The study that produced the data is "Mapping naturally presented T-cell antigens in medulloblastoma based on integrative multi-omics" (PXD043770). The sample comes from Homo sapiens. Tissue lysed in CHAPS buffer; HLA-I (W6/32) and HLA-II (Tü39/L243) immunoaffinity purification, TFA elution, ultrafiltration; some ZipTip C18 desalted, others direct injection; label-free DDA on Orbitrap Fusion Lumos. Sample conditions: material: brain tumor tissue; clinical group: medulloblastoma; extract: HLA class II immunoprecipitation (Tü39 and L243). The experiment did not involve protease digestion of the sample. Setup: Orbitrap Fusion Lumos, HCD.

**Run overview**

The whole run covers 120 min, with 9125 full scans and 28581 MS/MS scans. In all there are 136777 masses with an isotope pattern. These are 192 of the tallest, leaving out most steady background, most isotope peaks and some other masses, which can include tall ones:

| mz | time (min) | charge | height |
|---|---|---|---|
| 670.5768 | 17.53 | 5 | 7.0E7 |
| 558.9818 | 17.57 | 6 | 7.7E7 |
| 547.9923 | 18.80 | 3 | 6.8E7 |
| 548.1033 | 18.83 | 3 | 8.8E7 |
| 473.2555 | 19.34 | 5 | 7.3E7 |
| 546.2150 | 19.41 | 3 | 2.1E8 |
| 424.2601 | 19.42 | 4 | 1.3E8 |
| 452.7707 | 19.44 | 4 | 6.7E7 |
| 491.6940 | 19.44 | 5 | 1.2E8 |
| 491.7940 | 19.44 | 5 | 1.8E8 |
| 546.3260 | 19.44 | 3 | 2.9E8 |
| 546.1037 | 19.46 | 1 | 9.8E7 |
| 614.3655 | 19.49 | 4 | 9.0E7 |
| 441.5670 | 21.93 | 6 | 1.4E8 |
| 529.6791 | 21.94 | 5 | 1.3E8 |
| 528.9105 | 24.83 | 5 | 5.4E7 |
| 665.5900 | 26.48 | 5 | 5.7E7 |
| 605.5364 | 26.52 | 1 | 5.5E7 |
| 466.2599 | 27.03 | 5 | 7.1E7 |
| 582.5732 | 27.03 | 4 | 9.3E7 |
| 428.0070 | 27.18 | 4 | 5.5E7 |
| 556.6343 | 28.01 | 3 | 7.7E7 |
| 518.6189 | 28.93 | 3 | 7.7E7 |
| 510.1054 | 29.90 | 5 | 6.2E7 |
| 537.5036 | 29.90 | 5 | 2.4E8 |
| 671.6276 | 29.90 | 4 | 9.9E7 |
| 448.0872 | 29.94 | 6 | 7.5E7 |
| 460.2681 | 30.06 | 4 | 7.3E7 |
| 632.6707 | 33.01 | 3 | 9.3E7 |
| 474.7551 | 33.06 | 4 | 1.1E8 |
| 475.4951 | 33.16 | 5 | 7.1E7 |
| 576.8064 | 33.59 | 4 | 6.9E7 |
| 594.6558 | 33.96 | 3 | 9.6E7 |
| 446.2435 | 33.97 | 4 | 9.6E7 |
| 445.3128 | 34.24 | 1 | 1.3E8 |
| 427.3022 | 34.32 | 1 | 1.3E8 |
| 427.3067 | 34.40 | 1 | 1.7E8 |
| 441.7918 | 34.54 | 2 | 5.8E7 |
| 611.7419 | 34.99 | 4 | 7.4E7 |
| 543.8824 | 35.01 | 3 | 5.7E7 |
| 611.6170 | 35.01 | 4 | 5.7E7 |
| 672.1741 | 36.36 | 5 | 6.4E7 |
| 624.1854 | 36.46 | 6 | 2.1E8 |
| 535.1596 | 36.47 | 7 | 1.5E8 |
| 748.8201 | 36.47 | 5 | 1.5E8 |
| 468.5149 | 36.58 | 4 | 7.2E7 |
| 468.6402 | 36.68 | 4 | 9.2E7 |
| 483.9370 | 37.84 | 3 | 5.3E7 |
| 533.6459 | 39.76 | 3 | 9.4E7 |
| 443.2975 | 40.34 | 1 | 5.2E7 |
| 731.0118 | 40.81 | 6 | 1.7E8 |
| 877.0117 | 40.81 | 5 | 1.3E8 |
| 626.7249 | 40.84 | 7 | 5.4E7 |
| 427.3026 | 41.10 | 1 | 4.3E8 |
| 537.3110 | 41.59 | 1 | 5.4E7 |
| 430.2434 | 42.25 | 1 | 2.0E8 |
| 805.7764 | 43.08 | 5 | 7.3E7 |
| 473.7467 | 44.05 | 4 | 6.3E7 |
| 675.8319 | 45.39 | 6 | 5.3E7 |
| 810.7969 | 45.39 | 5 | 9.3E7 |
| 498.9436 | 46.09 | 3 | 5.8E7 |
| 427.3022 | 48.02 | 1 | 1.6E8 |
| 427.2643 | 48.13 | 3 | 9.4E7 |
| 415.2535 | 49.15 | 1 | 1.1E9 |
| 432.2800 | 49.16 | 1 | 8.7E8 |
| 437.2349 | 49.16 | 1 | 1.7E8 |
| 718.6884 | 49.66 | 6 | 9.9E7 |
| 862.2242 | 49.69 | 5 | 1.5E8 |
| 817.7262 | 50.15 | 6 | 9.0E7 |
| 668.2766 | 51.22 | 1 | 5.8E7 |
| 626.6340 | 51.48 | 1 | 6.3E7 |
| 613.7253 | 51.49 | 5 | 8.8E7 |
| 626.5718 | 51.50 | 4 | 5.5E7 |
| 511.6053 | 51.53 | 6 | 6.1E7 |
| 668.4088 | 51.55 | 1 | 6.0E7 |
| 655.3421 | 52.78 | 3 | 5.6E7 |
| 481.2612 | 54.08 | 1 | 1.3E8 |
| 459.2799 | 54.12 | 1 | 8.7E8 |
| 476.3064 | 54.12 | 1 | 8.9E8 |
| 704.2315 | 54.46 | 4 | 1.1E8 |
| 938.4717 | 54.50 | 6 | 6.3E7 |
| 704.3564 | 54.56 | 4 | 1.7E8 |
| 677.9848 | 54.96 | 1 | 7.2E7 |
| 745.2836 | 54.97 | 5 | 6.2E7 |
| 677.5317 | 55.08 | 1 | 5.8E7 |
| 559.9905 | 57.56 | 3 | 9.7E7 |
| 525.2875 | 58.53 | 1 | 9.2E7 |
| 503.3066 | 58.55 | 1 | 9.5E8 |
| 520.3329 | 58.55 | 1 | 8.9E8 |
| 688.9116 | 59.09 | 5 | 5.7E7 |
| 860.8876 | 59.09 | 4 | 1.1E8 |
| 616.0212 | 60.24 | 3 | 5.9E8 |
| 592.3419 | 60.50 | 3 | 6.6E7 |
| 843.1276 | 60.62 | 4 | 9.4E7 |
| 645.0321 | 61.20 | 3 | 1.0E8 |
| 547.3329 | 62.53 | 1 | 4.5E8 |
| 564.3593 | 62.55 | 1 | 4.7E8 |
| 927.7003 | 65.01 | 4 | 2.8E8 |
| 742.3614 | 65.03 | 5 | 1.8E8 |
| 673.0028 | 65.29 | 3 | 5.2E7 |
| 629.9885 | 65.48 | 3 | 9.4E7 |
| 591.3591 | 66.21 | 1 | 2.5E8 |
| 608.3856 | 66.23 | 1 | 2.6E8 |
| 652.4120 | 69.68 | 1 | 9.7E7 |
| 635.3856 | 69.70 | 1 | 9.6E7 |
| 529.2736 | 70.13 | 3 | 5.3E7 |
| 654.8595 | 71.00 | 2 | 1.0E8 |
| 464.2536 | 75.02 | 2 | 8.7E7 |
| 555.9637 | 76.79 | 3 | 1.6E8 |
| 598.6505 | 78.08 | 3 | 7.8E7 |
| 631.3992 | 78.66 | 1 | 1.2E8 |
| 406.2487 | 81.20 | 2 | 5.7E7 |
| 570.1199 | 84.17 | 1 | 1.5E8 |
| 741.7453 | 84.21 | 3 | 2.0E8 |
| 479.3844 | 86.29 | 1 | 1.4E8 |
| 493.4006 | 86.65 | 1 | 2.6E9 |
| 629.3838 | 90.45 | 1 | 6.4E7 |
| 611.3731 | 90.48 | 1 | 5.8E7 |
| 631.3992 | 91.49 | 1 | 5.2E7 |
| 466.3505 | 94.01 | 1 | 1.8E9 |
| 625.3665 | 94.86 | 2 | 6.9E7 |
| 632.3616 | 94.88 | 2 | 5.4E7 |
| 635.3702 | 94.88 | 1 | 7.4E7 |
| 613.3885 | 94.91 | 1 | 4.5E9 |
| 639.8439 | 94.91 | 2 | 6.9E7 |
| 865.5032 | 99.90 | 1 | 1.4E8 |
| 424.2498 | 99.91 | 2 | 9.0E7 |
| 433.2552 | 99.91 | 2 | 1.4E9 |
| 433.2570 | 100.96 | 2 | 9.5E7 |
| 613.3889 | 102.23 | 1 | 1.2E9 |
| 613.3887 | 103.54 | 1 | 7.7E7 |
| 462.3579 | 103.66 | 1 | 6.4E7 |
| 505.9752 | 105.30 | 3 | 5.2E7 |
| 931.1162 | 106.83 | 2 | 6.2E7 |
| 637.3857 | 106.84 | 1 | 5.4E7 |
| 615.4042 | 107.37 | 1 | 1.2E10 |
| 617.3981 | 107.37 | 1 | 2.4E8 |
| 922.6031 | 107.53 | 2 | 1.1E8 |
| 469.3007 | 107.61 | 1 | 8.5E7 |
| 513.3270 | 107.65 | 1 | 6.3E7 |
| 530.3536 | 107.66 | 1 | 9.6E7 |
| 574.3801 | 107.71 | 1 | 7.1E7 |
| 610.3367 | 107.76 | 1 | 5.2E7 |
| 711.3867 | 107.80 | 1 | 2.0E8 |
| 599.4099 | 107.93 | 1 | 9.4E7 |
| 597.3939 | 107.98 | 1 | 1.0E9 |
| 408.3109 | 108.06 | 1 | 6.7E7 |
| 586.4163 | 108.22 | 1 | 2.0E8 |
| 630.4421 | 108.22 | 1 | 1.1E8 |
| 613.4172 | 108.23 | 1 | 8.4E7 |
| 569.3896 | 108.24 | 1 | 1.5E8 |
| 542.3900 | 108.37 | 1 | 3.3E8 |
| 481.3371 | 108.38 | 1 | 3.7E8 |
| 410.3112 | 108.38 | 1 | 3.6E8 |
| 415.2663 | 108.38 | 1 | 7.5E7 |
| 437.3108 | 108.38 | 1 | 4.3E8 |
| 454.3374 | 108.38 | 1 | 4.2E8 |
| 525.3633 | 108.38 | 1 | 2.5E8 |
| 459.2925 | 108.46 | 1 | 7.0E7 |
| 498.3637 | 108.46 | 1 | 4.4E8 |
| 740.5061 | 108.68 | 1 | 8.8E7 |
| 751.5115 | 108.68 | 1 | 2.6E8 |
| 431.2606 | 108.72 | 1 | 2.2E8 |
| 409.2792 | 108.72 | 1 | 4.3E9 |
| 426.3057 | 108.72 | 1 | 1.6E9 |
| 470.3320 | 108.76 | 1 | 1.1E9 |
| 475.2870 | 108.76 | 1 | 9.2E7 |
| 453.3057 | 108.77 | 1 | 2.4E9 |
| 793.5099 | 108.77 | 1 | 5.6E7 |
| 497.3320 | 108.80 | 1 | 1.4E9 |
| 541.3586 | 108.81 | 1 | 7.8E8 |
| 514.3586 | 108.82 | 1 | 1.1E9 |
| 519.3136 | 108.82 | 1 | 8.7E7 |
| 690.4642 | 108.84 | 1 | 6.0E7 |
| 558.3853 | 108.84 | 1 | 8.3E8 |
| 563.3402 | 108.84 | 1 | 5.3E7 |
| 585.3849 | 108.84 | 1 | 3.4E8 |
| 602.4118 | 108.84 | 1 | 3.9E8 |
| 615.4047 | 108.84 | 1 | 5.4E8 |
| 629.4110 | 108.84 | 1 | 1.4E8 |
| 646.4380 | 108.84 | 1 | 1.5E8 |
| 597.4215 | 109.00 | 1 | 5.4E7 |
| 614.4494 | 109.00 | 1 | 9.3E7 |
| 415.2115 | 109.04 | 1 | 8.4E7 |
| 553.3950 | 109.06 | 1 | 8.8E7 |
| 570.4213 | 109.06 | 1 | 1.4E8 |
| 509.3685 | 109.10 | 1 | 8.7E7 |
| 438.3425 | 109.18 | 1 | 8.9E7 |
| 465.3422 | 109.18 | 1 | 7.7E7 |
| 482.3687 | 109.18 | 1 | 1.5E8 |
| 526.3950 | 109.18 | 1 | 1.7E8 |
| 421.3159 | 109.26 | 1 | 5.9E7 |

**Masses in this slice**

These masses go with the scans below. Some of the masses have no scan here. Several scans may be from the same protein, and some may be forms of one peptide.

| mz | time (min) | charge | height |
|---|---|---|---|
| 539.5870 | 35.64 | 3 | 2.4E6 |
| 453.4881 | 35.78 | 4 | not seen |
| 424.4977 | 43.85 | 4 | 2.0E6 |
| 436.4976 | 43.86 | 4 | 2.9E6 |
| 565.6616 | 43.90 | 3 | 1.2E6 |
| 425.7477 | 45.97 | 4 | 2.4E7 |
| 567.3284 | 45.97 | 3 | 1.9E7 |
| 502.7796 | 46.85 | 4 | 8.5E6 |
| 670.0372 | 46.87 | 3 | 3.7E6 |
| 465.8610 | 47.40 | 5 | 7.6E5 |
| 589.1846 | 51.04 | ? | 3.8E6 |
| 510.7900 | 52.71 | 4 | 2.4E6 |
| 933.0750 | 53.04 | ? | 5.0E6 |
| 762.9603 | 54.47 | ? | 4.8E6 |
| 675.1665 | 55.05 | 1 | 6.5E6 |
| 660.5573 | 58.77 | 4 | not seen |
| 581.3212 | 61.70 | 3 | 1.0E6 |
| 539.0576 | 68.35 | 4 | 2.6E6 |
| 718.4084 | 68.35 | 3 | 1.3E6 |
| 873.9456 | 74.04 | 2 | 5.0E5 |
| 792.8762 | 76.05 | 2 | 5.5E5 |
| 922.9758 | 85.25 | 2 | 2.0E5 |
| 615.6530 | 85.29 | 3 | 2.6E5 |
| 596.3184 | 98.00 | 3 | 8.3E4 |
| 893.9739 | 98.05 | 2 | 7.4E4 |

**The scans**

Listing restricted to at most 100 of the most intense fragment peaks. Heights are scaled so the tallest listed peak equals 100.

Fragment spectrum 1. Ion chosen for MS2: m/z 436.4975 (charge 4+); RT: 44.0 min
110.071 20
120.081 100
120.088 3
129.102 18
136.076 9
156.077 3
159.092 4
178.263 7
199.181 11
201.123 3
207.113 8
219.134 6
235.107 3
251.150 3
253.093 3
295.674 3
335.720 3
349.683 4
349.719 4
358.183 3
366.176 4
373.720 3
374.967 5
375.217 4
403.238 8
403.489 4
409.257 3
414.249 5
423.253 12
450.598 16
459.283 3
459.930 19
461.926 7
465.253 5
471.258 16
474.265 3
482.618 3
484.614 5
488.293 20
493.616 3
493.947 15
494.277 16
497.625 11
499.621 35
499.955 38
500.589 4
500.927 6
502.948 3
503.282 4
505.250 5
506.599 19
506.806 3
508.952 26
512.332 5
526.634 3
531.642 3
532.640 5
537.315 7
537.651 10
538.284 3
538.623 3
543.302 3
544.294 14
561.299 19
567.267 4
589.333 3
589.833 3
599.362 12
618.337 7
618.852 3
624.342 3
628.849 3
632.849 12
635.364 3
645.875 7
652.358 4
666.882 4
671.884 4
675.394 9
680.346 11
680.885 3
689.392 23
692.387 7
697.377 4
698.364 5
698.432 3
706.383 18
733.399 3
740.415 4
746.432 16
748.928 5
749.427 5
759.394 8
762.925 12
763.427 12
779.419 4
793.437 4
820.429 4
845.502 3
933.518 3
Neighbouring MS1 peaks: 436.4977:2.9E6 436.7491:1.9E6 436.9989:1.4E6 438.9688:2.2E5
Proposed sequence: FSNRIKVWKDHLIS [99%]
From: Inter-alpha-trypsin inhibitor heavy chain H5 (ITIH5, Q86UX2)
Peak labels: 110.071 = imm. H; 120.081 = imm. F; 159.092 = imm. W; 201.123 = y2-H2O; 207.113 = a2; 219.134 = y2; 235.107 = b2; 358.183 = internal-SNR; 366.176 = internal-DHL; 373.720 = b6 2+; 414.249 = b7-H2O 2+; 423.253 = b7 2+; 471.258 = b11 3+; 505.250 = b4; 508.952 = b12 3+; 512.332 = internal-NRIK; 532.640 = y13 3+; 567.267 = internal-WKDH; 618.337 = b5; 628.849 = b10-H2O 2+; 697.377 = b11-H2O 2+; 706.383 = b11 2+; 746.432 = b6; 762.925 = b12 2+; 763.427 = b12 2+ isotope; 845.502 = b7

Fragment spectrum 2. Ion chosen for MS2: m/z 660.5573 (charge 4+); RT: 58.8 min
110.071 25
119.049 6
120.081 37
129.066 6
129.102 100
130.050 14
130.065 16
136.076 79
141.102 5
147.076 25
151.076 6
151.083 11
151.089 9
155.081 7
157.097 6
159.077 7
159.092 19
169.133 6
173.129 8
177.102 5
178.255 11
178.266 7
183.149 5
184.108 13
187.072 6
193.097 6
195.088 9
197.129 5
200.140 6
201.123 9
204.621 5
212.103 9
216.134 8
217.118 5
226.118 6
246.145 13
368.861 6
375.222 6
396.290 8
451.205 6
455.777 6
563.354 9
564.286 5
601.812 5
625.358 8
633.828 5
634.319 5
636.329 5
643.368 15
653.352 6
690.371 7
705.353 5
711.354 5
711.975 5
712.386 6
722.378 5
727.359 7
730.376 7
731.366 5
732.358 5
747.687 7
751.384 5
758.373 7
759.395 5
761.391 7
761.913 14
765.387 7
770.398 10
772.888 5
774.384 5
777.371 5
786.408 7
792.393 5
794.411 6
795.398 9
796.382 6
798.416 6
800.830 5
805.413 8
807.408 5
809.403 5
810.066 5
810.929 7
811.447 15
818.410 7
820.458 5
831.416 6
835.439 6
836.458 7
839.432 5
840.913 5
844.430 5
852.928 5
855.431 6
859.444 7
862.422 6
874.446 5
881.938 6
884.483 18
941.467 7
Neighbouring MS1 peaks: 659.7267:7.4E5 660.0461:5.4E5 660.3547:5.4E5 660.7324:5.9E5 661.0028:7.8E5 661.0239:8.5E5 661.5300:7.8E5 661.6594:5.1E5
Proposed sequence: no confident match

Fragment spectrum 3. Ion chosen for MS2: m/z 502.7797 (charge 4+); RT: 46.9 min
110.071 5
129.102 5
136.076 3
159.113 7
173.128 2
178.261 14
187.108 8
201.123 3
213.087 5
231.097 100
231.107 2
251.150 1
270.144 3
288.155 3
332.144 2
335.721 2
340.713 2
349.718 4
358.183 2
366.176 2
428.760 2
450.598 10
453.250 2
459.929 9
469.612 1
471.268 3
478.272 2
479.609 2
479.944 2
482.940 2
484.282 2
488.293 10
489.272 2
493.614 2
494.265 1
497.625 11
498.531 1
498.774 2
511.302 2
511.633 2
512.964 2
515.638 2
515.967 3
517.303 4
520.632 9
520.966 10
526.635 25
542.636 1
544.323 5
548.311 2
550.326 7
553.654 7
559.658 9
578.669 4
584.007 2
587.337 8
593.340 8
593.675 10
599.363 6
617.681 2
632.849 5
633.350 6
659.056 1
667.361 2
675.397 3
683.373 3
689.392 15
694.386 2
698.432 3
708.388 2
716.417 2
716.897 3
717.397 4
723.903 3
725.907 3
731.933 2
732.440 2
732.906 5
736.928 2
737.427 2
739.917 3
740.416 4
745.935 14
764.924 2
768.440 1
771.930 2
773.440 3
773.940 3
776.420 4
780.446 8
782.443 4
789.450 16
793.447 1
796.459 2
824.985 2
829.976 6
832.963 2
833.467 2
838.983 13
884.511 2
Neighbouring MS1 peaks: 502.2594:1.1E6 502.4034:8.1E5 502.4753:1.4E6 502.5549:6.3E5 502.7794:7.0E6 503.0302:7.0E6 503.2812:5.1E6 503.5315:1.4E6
Proposed sequence: SNRIKVWKDHLISVTPD [99%]
From: Inter-alpha-trypsin inhibitor heavy chain H5 (ITIH5, Q86UX2)
Peak labels: 110.071 = imm. H; 159.113 = internal-SV-CO; 173.128 = internal-IS-CO; 187.108 = internal-SV; 201.123 = internal-IS; 213.087 = y2-H2O; 231.097 = y2; 251.150 = internal-HL; 270.144 = internal-SVT-H2O; 288.155 = internal-SVT; 332.144 = y3; 340.713 = b6-H2O 2+; 349.718 = b6 2+; 358.183 = b3; 366.176 = internal-DHL; 459.929 = b11 3+; 471.268 = b4; 497.625 = b12 3+; 526.635 = b13 3+; 559.658 = b14 3+; 593.340 = b15 3+; 593.675 = b15 3+ isotope; 599.363 = b5; 632.849 = b10 2+; 633.350 = b10 2+ isotope; 689.392 = b11 2+; 698.432 = b6; 736.928 = b12-H2O 2+; 737.427 = b12-NH3 2+; 745.935 = b12 2+; 780.446 = b13-H2O 2+; 789.450 = b13 2+; 829.976 = b14-H2O 2+; 838.983 = b14 2+; 884.511 = b7

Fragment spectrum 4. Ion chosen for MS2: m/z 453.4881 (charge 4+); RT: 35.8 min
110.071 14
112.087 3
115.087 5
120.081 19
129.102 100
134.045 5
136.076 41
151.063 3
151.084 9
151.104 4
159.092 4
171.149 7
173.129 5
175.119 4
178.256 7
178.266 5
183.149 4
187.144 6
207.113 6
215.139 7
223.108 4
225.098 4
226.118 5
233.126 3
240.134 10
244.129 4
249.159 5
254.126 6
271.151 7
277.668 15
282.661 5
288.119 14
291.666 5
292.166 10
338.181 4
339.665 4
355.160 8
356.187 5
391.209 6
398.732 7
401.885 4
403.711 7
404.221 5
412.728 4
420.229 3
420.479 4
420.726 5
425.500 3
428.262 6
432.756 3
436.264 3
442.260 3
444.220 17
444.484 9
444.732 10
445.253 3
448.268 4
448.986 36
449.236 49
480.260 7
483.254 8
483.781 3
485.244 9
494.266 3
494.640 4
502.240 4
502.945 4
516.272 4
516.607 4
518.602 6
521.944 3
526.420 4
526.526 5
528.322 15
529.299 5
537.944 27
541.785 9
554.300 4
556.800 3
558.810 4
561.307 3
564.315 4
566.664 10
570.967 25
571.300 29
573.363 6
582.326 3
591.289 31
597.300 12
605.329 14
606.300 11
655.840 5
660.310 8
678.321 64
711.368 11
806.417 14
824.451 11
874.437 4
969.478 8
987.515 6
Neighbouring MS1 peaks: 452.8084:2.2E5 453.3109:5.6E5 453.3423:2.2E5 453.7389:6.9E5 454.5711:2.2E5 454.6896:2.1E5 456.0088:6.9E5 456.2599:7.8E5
Proposed sequence: EKDKVEIYKSFRPGD [99%]
From: Exosome complex component CSL4 (EXOSC1, Q9Y3B2)
Peak labels: 112.087 = imm. R-NH3; 120.081 = imm. F; 134.045 = y1; 136.076 = imm. Y; 240.134 = b2-H2O; 244.129 = internal-KD; 288.119 = y3; 291.666 = b5-H2O 2+; 292.166 = internal-YK; 339.665 = y6 2+; 355.160 = b3-H2O; 356.187 = b6-H2O 2+; 391.209 = internal-SFR; 403.711 = y7 2+; 412.728 = b7-H2O 2+; 444.220 = y4; 448.986 = prec-H2O 4+; 449.236 = prec-NH3 4+; 480.260 = y12 3+; 483.254 = b4-H2O; 485.244 = y8 2+; 494.266 = b8-H2O 2+; 518.602 = y13 3+; 541.785 = y9 2+; 561.307 = y14 3+; 582.326 = b5-H2O; 591.289 = y5; 597.300 = y10-H2O 2+; 606.300 = y10 2+; 655.840 = y11 2+; 660.310 = y6-H2O; 678.321 = y6; 711.368 = b6-H2O; 806.417 = y7; 824.451 = b7-H2O; 969.478 = y8; 987.515 = b8-H2O

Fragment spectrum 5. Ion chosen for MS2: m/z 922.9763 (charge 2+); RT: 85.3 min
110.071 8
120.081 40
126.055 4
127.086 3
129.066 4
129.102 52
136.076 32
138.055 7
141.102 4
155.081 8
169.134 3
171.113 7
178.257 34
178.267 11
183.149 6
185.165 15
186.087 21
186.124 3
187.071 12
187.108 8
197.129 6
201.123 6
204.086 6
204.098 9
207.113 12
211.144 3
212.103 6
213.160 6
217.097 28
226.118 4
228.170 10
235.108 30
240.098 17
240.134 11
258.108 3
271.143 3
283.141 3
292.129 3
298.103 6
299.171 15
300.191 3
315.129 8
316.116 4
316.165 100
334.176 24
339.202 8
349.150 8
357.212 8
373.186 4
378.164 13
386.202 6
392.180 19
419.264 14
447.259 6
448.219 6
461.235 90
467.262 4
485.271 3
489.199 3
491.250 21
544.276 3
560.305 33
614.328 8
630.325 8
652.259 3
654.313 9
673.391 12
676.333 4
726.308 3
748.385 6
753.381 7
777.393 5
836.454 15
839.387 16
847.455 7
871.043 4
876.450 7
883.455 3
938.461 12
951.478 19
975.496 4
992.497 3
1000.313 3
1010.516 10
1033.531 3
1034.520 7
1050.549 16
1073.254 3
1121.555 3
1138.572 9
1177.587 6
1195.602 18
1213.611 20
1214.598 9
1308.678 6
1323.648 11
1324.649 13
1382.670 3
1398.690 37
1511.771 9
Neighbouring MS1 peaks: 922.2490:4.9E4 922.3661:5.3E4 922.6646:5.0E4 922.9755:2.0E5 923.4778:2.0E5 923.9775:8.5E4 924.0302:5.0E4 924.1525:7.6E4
Proposed sequence: FSVIGQYVDYLVKEQG [99%]
From: N-acetylneuraminate lyase (NPL, Q9BXD5)
Peak labels: 120.081 = imm. F; 136.076 = imm. Y; 171.113 = internal-IG; 185.165 = internal-VI-CO; 186.087 = y2-H2O; 187.071 = y2-NH3; 187.108 = internal-SV; 204.098 = y2; 207.113 = a2; 213.160 = internal-VI; 217.097 = b2-H2O; 228.170 = internal-VK; 235.108 = b2; 240.098 = internal-EQ-H2O; 258.108 = internal-EQ; 292.129 = internal-QY; 299.171 = internal-IGQ; 300.191 = internal-SVI; 315.129 = y3-H2O; 316.116 = y3-NH3; 316.165 = b3-H2O; 334.176 = b3; 339.202 = internal-VKE-H2O; 349.150 = internal-GQY; 357.212 = internal-VKE; 378.164 = internal-YVD; 386.202 = internal-KEQ; 392.180 = internal-DYL; 419.264 = a4; 447.259 = b4; 448.219 = internal-GQYV; 461.235 = y4; 485.271 = internal-VKEQ; 491.250 = internal-VDYL; 560.305 = y5; 614.328 = b6-H2O; 673.391 = y6; 777.393 = b7-H2O; 836.454 = y7; 951.478 = y8; 1050.549 = y9; 1195.602 = y10-H2O; 1213.611 = y10; 1323.648 = y11-H2O; 1324.649 = y11-NH3; 1398.690 = y12; 1511.771 = y13

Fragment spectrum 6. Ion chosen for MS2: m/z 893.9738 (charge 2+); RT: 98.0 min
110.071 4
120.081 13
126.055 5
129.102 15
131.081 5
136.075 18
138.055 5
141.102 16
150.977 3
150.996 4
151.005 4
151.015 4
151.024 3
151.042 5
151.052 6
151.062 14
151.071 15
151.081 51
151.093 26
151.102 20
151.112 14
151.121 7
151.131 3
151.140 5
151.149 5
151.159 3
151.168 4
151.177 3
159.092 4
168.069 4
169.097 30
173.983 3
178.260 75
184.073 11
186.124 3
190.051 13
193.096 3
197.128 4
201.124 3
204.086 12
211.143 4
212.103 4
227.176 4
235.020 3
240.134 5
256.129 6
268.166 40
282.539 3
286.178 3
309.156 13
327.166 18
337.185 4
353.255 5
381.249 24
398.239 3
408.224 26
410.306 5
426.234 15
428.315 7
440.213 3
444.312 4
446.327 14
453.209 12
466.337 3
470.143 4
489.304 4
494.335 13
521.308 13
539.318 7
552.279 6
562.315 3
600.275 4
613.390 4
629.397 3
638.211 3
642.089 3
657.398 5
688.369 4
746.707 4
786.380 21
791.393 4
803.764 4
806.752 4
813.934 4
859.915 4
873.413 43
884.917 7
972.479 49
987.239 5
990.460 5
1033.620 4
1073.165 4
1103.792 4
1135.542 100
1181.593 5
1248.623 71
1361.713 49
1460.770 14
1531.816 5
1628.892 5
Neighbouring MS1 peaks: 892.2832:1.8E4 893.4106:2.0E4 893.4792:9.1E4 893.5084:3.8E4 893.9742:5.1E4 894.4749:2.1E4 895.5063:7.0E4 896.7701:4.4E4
Proposed sequence: SAPAVLLYVSSFVRDY [99%]
From: Contactin-associated protein 1 (CNTNAP1, P78357)
Peak labels: 120.081 = imm. F; 131.081 = a2; 136.075 = imm. Y; 141.102 = internal-AP-CO; 169.097 = internal-AP; 227.176 = internal-LL; 240.134 = internal-APA; 256.129 = b3; 268.166 = internal-PAV; 309.156 = b4-H2O; 327.166 = b4; 381.249 = internal-PAVL; 398.239 = a5; 408.224 = b5-H2O; 426.234 = b5; 453.209 = y3; 489.304 = internal-VLLY; 494.335 = internal-PAVLL; 521.308 = b6-H2O; 539.318 = b6; 552.279 = y4; 657.398 = internal-PAVLLY; 786.380 = y6; 873.413 = y7; 972.479 = y8; 1135.542 = y9; 1248.623 = y10; 1361.713 = y11; 1460.770 = y12; 1531.816 = y13

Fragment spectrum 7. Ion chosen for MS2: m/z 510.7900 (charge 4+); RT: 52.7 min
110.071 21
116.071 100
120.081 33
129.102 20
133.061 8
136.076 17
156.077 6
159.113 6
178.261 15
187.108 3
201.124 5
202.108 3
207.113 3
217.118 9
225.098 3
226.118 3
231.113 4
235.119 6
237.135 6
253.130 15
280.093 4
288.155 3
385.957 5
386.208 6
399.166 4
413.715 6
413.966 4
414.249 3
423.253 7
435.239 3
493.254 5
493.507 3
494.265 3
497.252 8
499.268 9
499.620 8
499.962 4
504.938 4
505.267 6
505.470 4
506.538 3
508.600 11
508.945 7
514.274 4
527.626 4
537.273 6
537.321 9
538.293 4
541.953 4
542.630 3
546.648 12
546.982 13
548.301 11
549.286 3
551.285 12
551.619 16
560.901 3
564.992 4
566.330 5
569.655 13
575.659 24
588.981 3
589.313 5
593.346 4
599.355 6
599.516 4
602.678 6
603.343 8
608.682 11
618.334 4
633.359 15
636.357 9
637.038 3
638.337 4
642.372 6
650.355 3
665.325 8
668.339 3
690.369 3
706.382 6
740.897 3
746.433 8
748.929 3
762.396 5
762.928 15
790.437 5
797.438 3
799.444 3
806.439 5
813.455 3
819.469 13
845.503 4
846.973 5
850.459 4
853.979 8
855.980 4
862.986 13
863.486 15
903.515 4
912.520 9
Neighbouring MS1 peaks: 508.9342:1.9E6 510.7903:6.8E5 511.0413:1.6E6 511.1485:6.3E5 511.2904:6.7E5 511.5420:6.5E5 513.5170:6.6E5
Relative to scan 1, this peptide measures about 297.17 Da heavier. Shared peaks include scan 1's b5, b6, b7, b7 2+, b11 2+ and b12 2+.
Proposed sequence: FSNRIKVWKDHLISVTP [99%]
From: Inter-alpha-trypsin inhibitor heavy chain H5 (ITIH5, Q86UX2)
Peak labels: 110.071 = imm. H; 116.071 = y1; 120.081 = imm. F; 159.113 = internal-SV-CO; 187.108 = internal-SV; 201.124 = internal-IS; 207.113 = a2; 217.118 = y2; 253.130 = b4 2+; 288.155 = internal-SVT; 414.249 = b7-H2O 2+; 423.253 = b7 2+; 506.538 = prec-NH3 4+; 546.648 = b13 3+; 546.982 = b13 3+ isotope; 575.659 = b14 3+; 602.678 = y15 3+; 608.682 = b15 3+; 618.334 = b5; 706.382 = b11 2+; 746.433 = b6; 762.928 = b12 2+; 819.469 = b13 2+; 845.503 = b7; 853.979 = b14-H2O 2+; 862.986 = b14 2+; 863.486 = b14 2+ isotope; 903.515 = y15 2+; 912.520 = b15 2+

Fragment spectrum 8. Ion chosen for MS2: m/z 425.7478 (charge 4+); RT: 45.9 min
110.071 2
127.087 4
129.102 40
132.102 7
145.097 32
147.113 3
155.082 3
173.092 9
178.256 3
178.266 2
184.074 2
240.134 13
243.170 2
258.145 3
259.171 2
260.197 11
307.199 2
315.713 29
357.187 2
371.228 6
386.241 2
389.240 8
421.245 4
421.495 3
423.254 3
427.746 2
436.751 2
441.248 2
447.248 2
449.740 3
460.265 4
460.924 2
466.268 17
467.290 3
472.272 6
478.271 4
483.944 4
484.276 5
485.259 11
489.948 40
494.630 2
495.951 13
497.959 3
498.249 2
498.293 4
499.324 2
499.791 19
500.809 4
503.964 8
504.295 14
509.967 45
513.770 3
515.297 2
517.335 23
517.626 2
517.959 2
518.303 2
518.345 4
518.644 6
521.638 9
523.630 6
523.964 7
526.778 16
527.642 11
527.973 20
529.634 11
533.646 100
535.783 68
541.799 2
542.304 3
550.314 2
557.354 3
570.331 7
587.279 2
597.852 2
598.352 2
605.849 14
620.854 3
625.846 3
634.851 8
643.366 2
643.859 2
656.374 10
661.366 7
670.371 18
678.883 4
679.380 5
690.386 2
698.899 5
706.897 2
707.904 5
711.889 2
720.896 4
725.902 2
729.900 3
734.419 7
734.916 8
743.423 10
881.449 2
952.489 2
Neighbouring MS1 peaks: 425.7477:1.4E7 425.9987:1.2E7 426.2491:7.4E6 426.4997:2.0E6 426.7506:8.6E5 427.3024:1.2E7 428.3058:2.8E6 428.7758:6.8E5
Proposed sequence: TAEREIVRDIKEKL [99%]
From: Actin, cytoplasmic 2 (ACTG1, P63261) (or a close relative)
Peak labels: 132.102 = y1; 145.097 = a2; 155.082 = b2-H2O; 173.092 = b2; 240.134 = internal-KE-H2O; 243.170 = y2-NH3; 258.145 = internal-KE; 259.171 = y4 2+; 260.197 = y2; 307.199 = y5-NH3 2+; 315.713 = y5 2+; 357.187 = internal-AER; 371.228 = y3-H2O; 386.241 = internal-KEK; 389.240 = y3; 421.245 = prec-H2O 4+; 421.495 = prec-NH3 4+; 478.271 = b8 2+; 499.324 = y4-H2O; 500.809 = y8 2+; 509.967 = y12 3+; 517.335 = y4; 523.630 = b13 3+; 523.964 = b13 3+ isotope; 526.778 = b9-H2O 2+; 533.646 = y13 3+; 535.783 = b9 2+; 557.354 = y9 2+; 587.279 = b5; 656.374 = b11 2+; 711.889 = b12-H2O 2+; 720.896 = b12 2+

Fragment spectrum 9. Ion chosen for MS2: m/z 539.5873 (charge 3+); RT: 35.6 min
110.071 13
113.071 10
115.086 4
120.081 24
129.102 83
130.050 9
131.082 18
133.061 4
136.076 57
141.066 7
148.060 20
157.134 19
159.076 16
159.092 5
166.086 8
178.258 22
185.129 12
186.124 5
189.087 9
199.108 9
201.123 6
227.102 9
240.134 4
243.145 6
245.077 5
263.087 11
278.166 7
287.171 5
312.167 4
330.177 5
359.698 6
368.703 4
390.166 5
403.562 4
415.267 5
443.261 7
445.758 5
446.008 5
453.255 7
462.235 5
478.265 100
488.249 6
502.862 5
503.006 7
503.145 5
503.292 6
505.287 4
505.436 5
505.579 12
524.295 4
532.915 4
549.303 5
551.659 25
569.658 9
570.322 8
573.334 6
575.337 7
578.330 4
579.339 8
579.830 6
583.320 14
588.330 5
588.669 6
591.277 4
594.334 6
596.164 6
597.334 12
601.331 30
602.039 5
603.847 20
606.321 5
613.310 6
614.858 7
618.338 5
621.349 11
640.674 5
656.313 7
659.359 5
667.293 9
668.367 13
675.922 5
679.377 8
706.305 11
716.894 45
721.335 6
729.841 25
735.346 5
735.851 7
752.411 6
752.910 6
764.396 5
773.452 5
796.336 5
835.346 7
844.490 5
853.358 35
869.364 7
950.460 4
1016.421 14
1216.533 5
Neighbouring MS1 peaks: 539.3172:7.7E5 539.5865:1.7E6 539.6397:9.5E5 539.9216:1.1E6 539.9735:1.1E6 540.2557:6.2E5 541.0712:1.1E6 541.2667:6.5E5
Proposed sequence: GTGGKSIYGEKFEDE [99%]
From: Peptidyl-prolyl cis-trans isomerase A (PPIA, P62937)
Peak labels: 120.081 = imm. F; 130.050 = y1-H2O; 131.082 = a2; 136.076 = imm. Y; 141.066 = b2-H2O; 148.060 = y1; 159.076 = b2; 243.145 = internal-GGK; 245.077 = y2-H2O; 263.087 = y2; 330.177 = internal-GGKS; 462.235 = internal-GEKF; 488.249 = b6; 573.334 = a7; 583.320 = b7-H2O; 601.331 = b7; 613.310 = b12 2+; 667.293 = y5; 729.841 = y13 2+; 735.346 = b14 2+; 735.851 = b14 2+ isotope; 764.396 = b8; 796.336 = y6; 835.346 = y7-H2O; 853.358 = y7; 950.460 = b10; 1016.421 = y8; 1216.533 = y10

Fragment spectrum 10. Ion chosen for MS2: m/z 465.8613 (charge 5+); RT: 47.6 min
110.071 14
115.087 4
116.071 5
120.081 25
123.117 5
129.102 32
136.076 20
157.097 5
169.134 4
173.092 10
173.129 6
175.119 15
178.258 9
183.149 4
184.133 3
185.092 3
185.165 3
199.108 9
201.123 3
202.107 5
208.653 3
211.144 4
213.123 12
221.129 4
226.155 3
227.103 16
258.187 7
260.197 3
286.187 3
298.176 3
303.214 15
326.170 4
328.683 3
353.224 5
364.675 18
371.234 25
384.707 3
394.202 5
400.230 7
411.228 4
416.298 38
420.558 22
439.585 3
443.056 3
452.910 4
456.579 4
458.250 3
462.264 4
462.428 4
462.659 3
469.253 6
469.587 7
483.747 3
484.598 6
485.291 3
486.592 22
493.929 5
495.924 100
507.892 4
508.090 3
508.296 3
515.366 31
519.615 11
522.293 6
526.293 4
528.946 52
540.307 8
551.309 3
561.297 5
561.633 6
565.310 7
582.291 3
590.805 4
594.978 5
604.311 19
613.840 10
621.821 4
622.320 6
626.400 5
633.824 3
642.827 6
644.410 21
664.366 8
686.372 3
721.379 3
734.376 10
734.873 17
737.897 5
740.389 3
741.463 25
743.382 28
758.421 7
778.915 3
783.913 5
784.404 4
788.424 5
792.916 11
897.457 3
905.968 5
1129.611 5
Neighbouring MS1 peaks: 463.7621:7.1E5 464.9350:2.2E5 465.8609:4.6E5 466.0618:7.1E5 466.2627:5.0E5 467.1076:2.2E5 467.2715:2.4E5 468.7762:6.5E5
Proposed sequence: DRRGQDVRLYPEVPEVLKR [99%]
From: Magnesium-dependent phosphatase 1 (MDP1, Q86V88)
Peak labels: 136.076 = imm. Y; 175.119 = y1; 199.108 = internal-PE-CO; 208.653 = y3 2+; 227.103 = internal-PE; 258.187 = y4 2+; 286.187 = y2-NH3; 303.214 = y2; 326.170 = internal-PEV; 364.675 = b6 2+; 371.234 = y6 2+; 416.298 = y3; 420.558 = b10 3+; 452.910 = b11 3+; 462.264 = prec-H2O 5+; 483.747 = b8-NH3 2+; 485.291 = y8 2+; 495.924 = b12 3+; 515.366 = y4; 528.946 = b13 3+; 561.297 = b14 3+; 561.633 = b14 3+ isotope; 604.311 = b15 3+; 621.821 = b10-NH3 2+; 622.320 = b10-NH3 2+ isotope; 626.400 = y5-H2O; 644.410 = y5; 734.376 = b12-H2O 2+; 734.873 = b12-NH3 2+; 741.463 = y6; 743.382 = b12 2+; 783.913 = b13-H2O 2+; 784.404 = b13-NH3 2+; 792.916 = b13 2+; 897.457 = b15-NH3 2+; 905.968 = b15 2+

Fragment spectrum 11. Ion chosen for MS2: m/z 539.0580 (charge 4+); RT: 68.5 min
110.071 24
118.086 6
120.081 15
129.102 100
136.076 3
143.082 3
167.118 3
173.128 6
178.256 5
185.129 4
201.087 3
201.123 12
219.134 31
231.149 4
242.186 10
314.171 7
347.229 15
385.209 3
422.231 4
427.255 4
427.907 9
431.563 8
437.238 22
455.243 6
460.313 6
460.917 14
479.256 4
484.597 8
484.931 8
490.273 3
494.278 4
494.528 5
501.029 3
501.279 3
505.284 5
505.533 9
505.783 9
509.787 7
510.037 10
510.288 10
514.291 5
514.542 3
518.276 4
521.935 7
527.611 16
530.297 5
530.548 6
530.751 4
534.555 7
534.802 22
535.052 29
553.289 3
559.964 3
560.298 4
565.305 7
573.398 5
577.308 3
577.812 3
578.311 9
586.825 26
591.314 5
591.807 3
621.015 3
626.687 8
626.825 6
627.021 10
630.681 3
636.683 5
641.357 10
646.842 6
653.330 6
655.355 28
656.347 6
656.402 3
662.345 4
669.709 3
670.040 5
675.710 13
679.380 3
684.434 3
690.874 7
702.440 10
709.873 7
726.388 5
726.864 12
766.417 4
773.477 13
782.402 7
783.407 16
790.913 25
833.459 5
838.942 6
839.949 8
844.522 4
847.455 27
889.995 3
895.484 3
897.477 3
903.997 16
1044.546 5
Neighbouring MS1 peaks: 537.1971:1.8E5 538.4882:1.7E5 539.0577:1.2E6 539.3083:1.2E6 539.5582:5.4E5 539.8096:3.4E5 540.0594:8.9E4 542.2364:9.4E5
Proposed sequence: KFGEEIARLQHAAELIKTV [99%]
From: Programmed cell death 6-interacting protein (PDCD6IP, Q8WUM4)
Peak labels: 110.071 = imm. H; 118.086 = y1; 120.081 = imm. F; 143.082 = internal-AA; 185.129 = internal-IA; 201.087 = internal-AE; 201.123 = y2-H2O; 219.134 = y2; 242.186 = internal-IK; 314.171 = internal-EIA; 347.229 = y3; 385.209 = internal-AAEL; 427.255 = internal-AELI; 437.238 = b11 3+; 460.313 = y4; 460.917 = b12 3+; 484.597 = b13 3+; 484.931 = b13 3+ isotope; 527.611 = b14 3+; 534.555 = prec-H2O 4+; 534.802 = prec-NH3 4+; 535.052 = prec-NH3 4+ isotope; 565.305 = b15 3+; 573.398 = y5; 578.311 = b10-NH3 2+; 586.825 = b10 2+; 626.687 = y17 3+; 627.021 = y17 3+ isotope; 646.842 = b11-NH3 2+; 655.355 = b11 2+; 675.710 = y18 3+; 679.380 = b18 3+; 684.434 = y6-H2O; 690.874 = b12 2+; 702.440 = y6; 726.388 = b13 2+; 773.477 = y7; 782.402 = b14-NH3 2+; 790.913 = b14 2+; 838.942 = b15-NH3 2+; 847.455 = b15 2+; 895.484 = b16-NH3 2+; 903.997 = b16 2+

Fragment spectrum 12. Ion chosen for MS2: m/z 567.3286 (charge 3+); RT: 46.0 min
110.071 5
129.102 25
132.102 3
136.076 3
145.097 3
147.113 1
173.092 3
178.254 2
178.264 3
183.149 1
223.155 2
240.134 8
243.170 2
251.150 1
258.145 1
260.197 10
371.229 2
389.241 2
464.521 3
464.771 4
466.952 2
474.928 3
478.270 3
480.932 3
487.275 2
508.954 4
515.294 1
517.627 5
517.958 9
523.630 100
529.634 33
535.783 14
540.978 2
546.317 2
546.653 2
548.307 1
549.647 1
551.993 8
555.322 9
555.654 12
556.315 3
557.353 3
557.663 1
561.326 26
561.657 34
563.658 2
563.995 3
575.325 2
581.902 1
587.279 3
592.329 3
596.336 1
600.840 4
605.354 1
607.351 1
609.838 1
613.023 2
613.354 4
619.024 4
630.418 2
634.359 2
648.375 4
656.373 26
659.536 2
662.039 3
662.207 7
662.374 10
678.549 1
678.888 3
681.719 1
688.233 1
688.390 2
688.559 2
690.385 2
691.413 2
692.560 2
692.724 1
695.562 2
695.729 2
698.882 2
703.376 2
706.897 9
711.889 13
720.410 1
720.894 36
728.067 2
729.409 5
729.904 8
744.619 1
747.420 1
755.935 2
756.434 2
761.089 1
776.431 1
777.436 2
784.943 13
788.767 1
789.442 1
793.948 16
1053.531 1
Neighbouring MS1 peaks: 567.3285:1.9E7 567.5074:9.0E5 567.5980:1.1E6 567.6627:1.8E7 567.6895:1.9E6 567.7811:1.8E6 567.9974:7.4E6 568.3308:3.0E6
The same neutral mass as scan 8, at another charge and at about the same time. Shared peaks include scan 8's b8 2+, b9 2+, b11 2+, b12 2+, y1, y2, y3 and y9 2+.
Proposed sequence: TAEREIVRDIKEKL [99%]
From: Actin, cytoplasmic 2 (ACTG1, P63261) (or a close relative)
Peak labels: 132.102 = y1; 145.097 = a2; 173.092 = b2; 243.170 = y2-NH3; 260.197 = y2; 371.229 = y3-H2O; 389.241 = y3; 466.952 = y11 3+; 478.270 = b8 2+; 535.783 = b9 2+; 557.353 = y9 2+; 561.326 = prec-H2O 3+; 561.657 = prec-NH3 3+; 587.279 = b5; 592.329 = b10 2+; 630.418 = y5; 656.373 = b11 2+; 691.413 = y11-NH3 2+; 711.889 = b12-H2O 2+; 720.894 = b12 2+; 755.935 = y12-NH3 2+; 756.434 = y12-NH3 2+ isotope; 776.431 = b13-NH3 2+; 784.943 = b13 2+; 1053.531 = b9-NH3

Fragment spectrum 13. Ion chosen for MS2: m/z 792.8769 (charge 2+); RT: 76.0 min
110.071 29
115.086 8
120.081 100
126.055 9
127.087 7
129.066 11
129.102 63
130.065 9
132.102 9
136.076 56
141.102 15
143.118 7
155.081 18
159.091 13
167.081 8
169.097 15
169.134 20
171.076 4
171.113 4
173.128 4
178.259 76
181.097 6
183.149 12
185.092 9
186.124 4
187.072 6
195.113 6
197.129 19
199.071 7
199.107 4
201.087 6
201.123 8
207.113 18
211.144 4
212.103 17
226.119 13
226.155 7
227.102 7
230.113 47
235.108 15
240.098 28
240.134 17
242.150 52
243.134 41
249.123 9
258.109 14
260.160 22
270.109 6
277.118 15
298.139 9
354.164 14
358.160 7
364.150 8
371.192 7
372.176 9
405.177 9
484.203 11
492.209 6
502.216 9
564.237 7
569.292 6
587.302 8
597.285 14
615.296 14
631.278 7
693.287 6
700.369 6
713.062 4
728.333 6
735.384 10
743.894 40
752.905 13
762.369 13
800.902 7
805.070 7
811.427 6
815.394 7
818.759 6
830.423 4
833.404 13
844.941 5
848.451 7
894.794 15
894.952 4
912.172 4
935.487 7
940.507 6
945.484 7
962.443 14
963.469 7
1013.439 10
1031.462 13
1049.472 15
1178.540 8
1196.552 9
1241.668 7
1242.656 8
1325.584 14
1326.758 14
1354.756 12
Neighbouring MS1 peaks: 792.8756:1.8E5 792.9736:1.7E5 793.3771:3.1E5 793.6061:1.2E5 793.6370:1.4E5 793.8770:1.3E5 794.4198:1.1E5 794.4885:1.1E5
Proposed sequence: EKEDIFAESFEQL [99%]
From: Adhesion G-protein coupled receptor G6 (ADGRG6, Q86SQ4)
Peak labels: 120.081 = imm. F; 132.102 = y1; 240.134 = b2-H2O; 242.150 = y2-H2O; 243.134 = y2-NH3; 260.160 = y2; 358.160 = internal-EDI; 364.150 = internal-ESF; 371.192 = y3-H2O; 372.176 = y3-NH3; 405.177 = internal-FEQ; 484.203 = b4-H2O; 492.209 = internal-SFEQ; 502.216 = b4; 587.302 = a5; 597.285 = b5-H2O; 615.296 = b5; 762.369 = b6; 815.394 = b7-H2O; 833.404 = b7; 962.443 = b8; 1031.462 = b9-H2O; 1049.472 = b9; 1178.540 = b10-H2O; 1196.552 = b10; 1325.584 = b11

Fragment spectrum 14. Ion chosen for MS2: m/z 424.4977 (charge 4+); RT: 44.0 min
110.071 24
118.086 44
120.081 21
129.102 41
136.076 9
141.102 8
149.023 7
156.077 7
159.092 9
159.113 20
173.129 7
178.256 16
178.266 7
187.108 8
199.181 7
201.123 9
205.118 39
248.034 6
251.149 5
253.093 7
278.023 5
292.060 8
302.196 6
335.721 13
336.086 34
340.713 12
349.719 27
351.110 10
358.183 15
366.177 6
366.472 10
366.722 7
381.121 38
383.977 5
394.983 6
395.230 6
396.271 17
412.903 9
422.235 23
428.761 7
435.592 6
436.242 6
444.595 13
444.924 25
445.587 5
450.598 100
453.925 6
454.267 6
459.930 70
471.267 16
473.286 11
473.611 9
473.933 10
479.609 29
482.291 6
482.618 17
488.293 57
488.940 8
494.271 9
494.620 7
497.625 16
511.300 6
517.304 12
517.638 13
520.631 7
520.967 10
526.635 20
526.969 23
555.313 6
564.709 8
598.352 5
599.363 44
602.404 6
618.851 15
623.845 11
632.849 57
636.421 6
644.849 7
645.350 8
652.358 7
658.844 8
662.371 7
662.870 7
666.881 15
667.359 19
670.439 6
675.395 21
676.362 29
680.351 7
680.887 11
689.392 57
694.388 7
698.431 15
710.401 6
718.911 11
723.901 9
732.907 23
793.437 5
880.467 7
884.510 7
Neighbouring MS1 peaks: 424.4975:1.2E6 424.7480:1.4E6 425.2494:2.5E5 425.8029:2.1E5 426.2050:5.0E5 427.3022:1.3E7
Against scan 3, this peptide measures about 313.13 Da lighter. Shared peaks include scan 3's b6, b6 2+, b7, b10 2+, b11 2+, b11 3+, b12 3+ and b13 3+.
Proposed sequence: SNRIKVWKDHLISV [99%]
From: Inter-alpha-trypsin inhibitor heavy chain H5 (ITIH5, Q86UX2)
Peak labels: 110.071 = imm. H; 118.086 = y1; 159.092 = imm. W; 187.108 = y2-H2O; 205.118 = y2; 340.713 = b6-H2O 2+; 349.719 = b6 2+; 358.183 = b3; 366.177 = internal-DHL; 422.235 = b10 3+; 459.930 = b11 3+; 471.267 = b4; 494.271 = internal-KDHL; 497.625 = b12 3+; 526.635 = b13 3+; 526.969 = b13 3+ isotope; 555.313 = b9-H2O 2+; 599.363 = b5; 623.845 = b10-H2O 2+; 632.849 = b10 2+; 670.439 = a6; 689.392 = b11 2+; 698.431 = b6; 884.510 = b7

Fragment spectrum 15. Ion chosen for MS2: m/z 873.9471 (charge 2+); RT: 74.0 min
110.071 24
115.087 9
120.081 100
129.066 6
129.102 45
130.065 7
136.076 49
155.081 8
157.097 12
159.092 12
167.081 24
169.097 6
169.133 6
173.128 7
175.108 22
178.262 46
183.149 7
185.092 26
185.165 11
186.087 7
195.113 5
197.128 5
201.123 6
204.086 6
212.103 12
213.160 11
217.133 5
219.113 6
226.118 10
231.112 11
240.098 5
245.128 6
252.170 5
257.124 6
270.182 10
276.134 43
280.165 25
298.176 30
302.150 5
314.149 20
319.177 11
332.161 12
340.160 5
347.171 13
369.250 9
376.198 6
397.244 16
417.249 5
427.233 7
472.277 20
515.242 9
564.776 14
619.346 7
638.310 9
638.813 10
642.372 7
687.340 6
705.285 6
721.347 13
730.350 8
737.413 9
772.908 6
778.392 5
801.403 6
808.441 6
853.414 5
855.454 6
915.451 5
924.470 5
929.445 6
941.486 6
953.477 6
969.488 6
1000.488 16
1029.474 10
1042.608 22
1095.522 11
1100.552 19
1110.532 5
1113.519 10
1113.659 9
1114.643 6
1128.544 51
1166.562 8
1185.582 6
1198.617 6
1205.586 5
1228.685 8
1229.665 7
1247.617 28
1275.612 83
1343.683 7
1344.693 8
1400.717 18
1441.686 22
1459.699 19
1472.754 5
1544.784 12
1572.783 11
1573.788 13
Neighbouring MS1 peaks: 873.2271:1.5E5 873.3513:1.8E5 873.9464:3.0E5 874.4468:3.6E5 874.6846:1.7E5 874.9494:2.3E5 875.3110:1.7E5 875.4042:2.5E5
Proposed sequence: AGFAGDDAPRAVFPSIVG [99%]
From: Actin, cytoplasmic 2 (ACTG1, P63261) (or a close relative)
Peak labels: 120.081 = imm. F; 129.066 = b2; 157.097 = y2-H2O; 167.081 = internal-PS-H2O; 169.097 = internal-AP; 173.128 = internal-SI-CO; 175.108 = y2; 185.092 = internal-PS; 185.165 = internal-IV-CO; 201.123 = internal-SI; 213.160 = internal-IV; 217.133 = internal-FP-CO; 219.113 = internal-FA; 245.128 = internal-FP; 270.182 = y3-H2O; 276.134 = b3; 280.165 = internal-PSI-H2O; 298.176 = internal-PSI; 314.149 = internal-FPS-H2O; 319.177 = a4; 332.161 = internal-FPS; 347.171 = b4; 397.244 = internal-PSIV; 472.277 = y5; 515.242 = b11 2+; 564.776 = b12 2+; 619.346 = y6; 638.310 = b13 2+; 638.813 = b13 2+ isotope; 705.285 = b8; 721.347 = b15-H2O 2+; 730.350 = b15 2+; 801.403 = y16-NH3 2+; 1029.474 = b11; 1042.608 = y10; 1100.552 = a12; 1110.532 = b12-H2O; 1128.544 = b12; 1247.617 = a13; 1275.612 = b13; 1400.717 = y14; 1441.686 = b15-H2O; 1459.699 = b15; 1544.784 = a16; 1572.783 = b16; 1573.788 = b16 isotope

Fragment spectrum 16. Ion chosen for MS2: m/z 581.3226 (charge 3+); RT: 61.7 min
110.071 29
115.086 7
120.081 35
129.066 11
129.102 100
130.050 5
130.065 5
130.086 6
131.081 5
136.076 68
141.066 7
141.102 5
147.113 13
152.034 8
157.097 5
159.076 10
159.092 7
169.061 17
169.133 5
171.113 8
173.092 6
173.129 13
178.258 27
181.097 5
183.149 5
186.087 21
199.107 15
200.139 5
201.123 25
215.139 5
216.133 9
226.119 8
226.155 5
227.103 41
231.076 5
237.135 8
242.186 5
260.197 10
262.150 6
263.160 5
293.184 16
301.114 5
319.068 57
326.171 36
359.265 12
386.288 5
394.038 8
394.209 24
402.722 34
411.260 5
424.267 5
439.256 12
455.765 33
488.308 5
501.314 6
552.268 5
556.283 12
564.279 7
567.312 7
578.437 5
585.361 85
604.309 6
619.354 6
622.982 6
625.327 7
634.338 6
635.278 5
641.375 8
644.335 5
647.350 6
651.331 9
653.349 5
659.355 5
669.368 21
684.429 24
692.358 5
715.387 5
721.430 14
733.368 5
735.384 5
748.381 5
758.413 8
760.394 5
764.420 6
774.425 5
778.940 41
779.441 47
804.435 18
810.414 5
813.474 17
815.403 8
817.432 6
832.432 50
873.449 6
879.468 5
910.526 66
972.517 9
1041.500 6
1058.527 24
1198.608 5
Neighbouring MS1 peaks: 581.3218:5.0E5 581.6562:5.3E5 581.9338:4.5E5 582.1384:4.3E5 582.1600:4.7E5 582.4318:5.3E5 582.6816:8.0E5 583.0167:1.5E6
Proposed sequence: GQDVRLYPEVPEVLK [99%]
From: Magnesium-dependent phosphatase 1 (MDP1, Q86V88)
Peak labels: 129.102 = y1-H2O; 130.086 = y1-NH3; 136.076 = imm. Y; 147.113 = y1; 169.061 = b2-NH3; 186.087 = b2; 242.186 = y2-H2O; 260.197 = y2; 293.184 = y5 2+; 301.114 = b3; 326.171 = internal-PEV; 359.265 = y3; 439.256 = internal-PEVL; 455.765 = y8 2+; 488.308 = y4; 552.268 = internal-PEVPE; 556.283 = b5; 585.361 = y5; 641.375 = a6; 651.331 = internal-PEVPEV; 669.368 = b6; 684.429 = y6; 721.430 = y12 2+; 733.368 = b13-NH3 2+; 778.940 = y13 2+; 779.441 = y13 2+ isotope; 804.435 = a7; 813.474 = y7; 815.403 = b7-NH3; 832.432 = b7; 910.526 = y8; 1041.500 = b9-NH3; 1058.527 = b9

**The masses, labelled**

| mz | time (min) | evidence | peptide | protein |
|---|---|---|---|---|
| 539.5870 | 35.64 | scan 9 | GTGGKSIYGEKFEDE | PPIA |
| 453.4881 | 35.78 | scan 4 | EKDKVEIYKSFRPGD | EXOSC1 |
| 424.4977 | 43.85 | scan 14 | SNRIKVWKDHLISV | ITIH5 |
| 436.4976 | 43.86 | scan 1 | FSNRIKVWKDHLIS | ITIH5 |
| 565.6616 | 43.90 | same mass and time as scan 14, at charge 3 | SNRIKVWKDHLISV | ITIH5 |
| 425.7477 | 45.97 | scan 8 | TAEREIVRDIKEKL | ACTG1 (or a close relative) |
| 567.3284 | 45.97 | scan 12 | TAEREIVRDIKEKL | ACTG1 (or a close relative) |
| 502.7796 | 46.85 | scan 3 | SNRIKVWKDHLISVTPD | ITIH5 |
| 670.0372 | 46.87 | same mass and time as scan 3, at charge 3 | SNRIKVWKDHLISVTPD | ITIH5 |
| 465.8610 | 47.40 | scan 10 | DRRGQDVRLYPEVPEVLKR | MDP1 |
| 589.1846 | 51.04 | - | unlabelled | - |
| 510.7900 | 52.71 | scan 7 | FSNRIKVWKDHLISVTP | ITIH5 |
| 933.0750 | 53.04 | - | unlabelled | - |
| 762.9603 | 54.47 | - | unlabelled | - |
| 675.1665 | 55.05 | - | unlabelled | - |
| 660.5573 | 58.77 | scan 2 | unlabelled | - |
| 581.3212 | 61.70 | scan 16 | GQDVRLYPEVPEVLK | MDP1 |
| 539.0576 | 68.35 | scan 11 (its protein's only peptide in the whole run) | KFGEEIARLQHAAELIKTV | PDCD6IP (rests on one peptide) |
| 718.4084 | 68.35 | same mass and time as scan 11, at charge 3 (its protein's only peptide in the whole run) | KFGEEIARLQHAAELIKTV | PDCD6IP (rests on one peptide) |
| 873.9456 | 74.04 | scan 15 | AGFAGDDAPRAVFPSIVG | ACTG1 (or a close relative) |
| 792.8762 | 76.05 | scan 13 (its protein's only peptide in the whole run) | EKEDIFAESFEQL | ADGRG6 (rests on one peptide) |
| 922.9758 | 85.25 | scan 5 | FSVIGQYVDYLVKEQG | NPL |
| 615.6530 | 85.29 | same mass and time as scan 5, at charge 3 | FSVIGQYVDYLVKEQG | NPL |
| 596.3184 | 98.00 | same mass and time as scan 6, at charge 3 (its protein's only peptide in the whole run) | SAPAVLLYVSSFVRDY | CNTNAP1 (rests on one peptide) |
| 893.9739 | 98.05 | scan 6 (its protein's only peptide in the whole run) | SAPAVLLYVSSFVRDY | CNTNAP1 (rests on one peptide) |

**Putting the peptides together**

- Scans 1, 3, 7 and 14: 4 peptides of Inter-alpha-trypsin inhibitor heavy chain H5 (ITIH5, Q86UX2). These scans cover residues 336-353 of its 942 residues.
- Scans 8, 12 and 15: 2 peptides of Actin, cytoplasmic 2 (ACTG1, P63261). These scans cover residues 19-36 and 203-216 of its 375 residues. Each could also come from a close relative.
- Scans 10 and 16: 2 peptides of Magnesium-dependent phosphatase 1 (MDP1, Q86V88). These scans cover residues 39-57 of its 176 residues.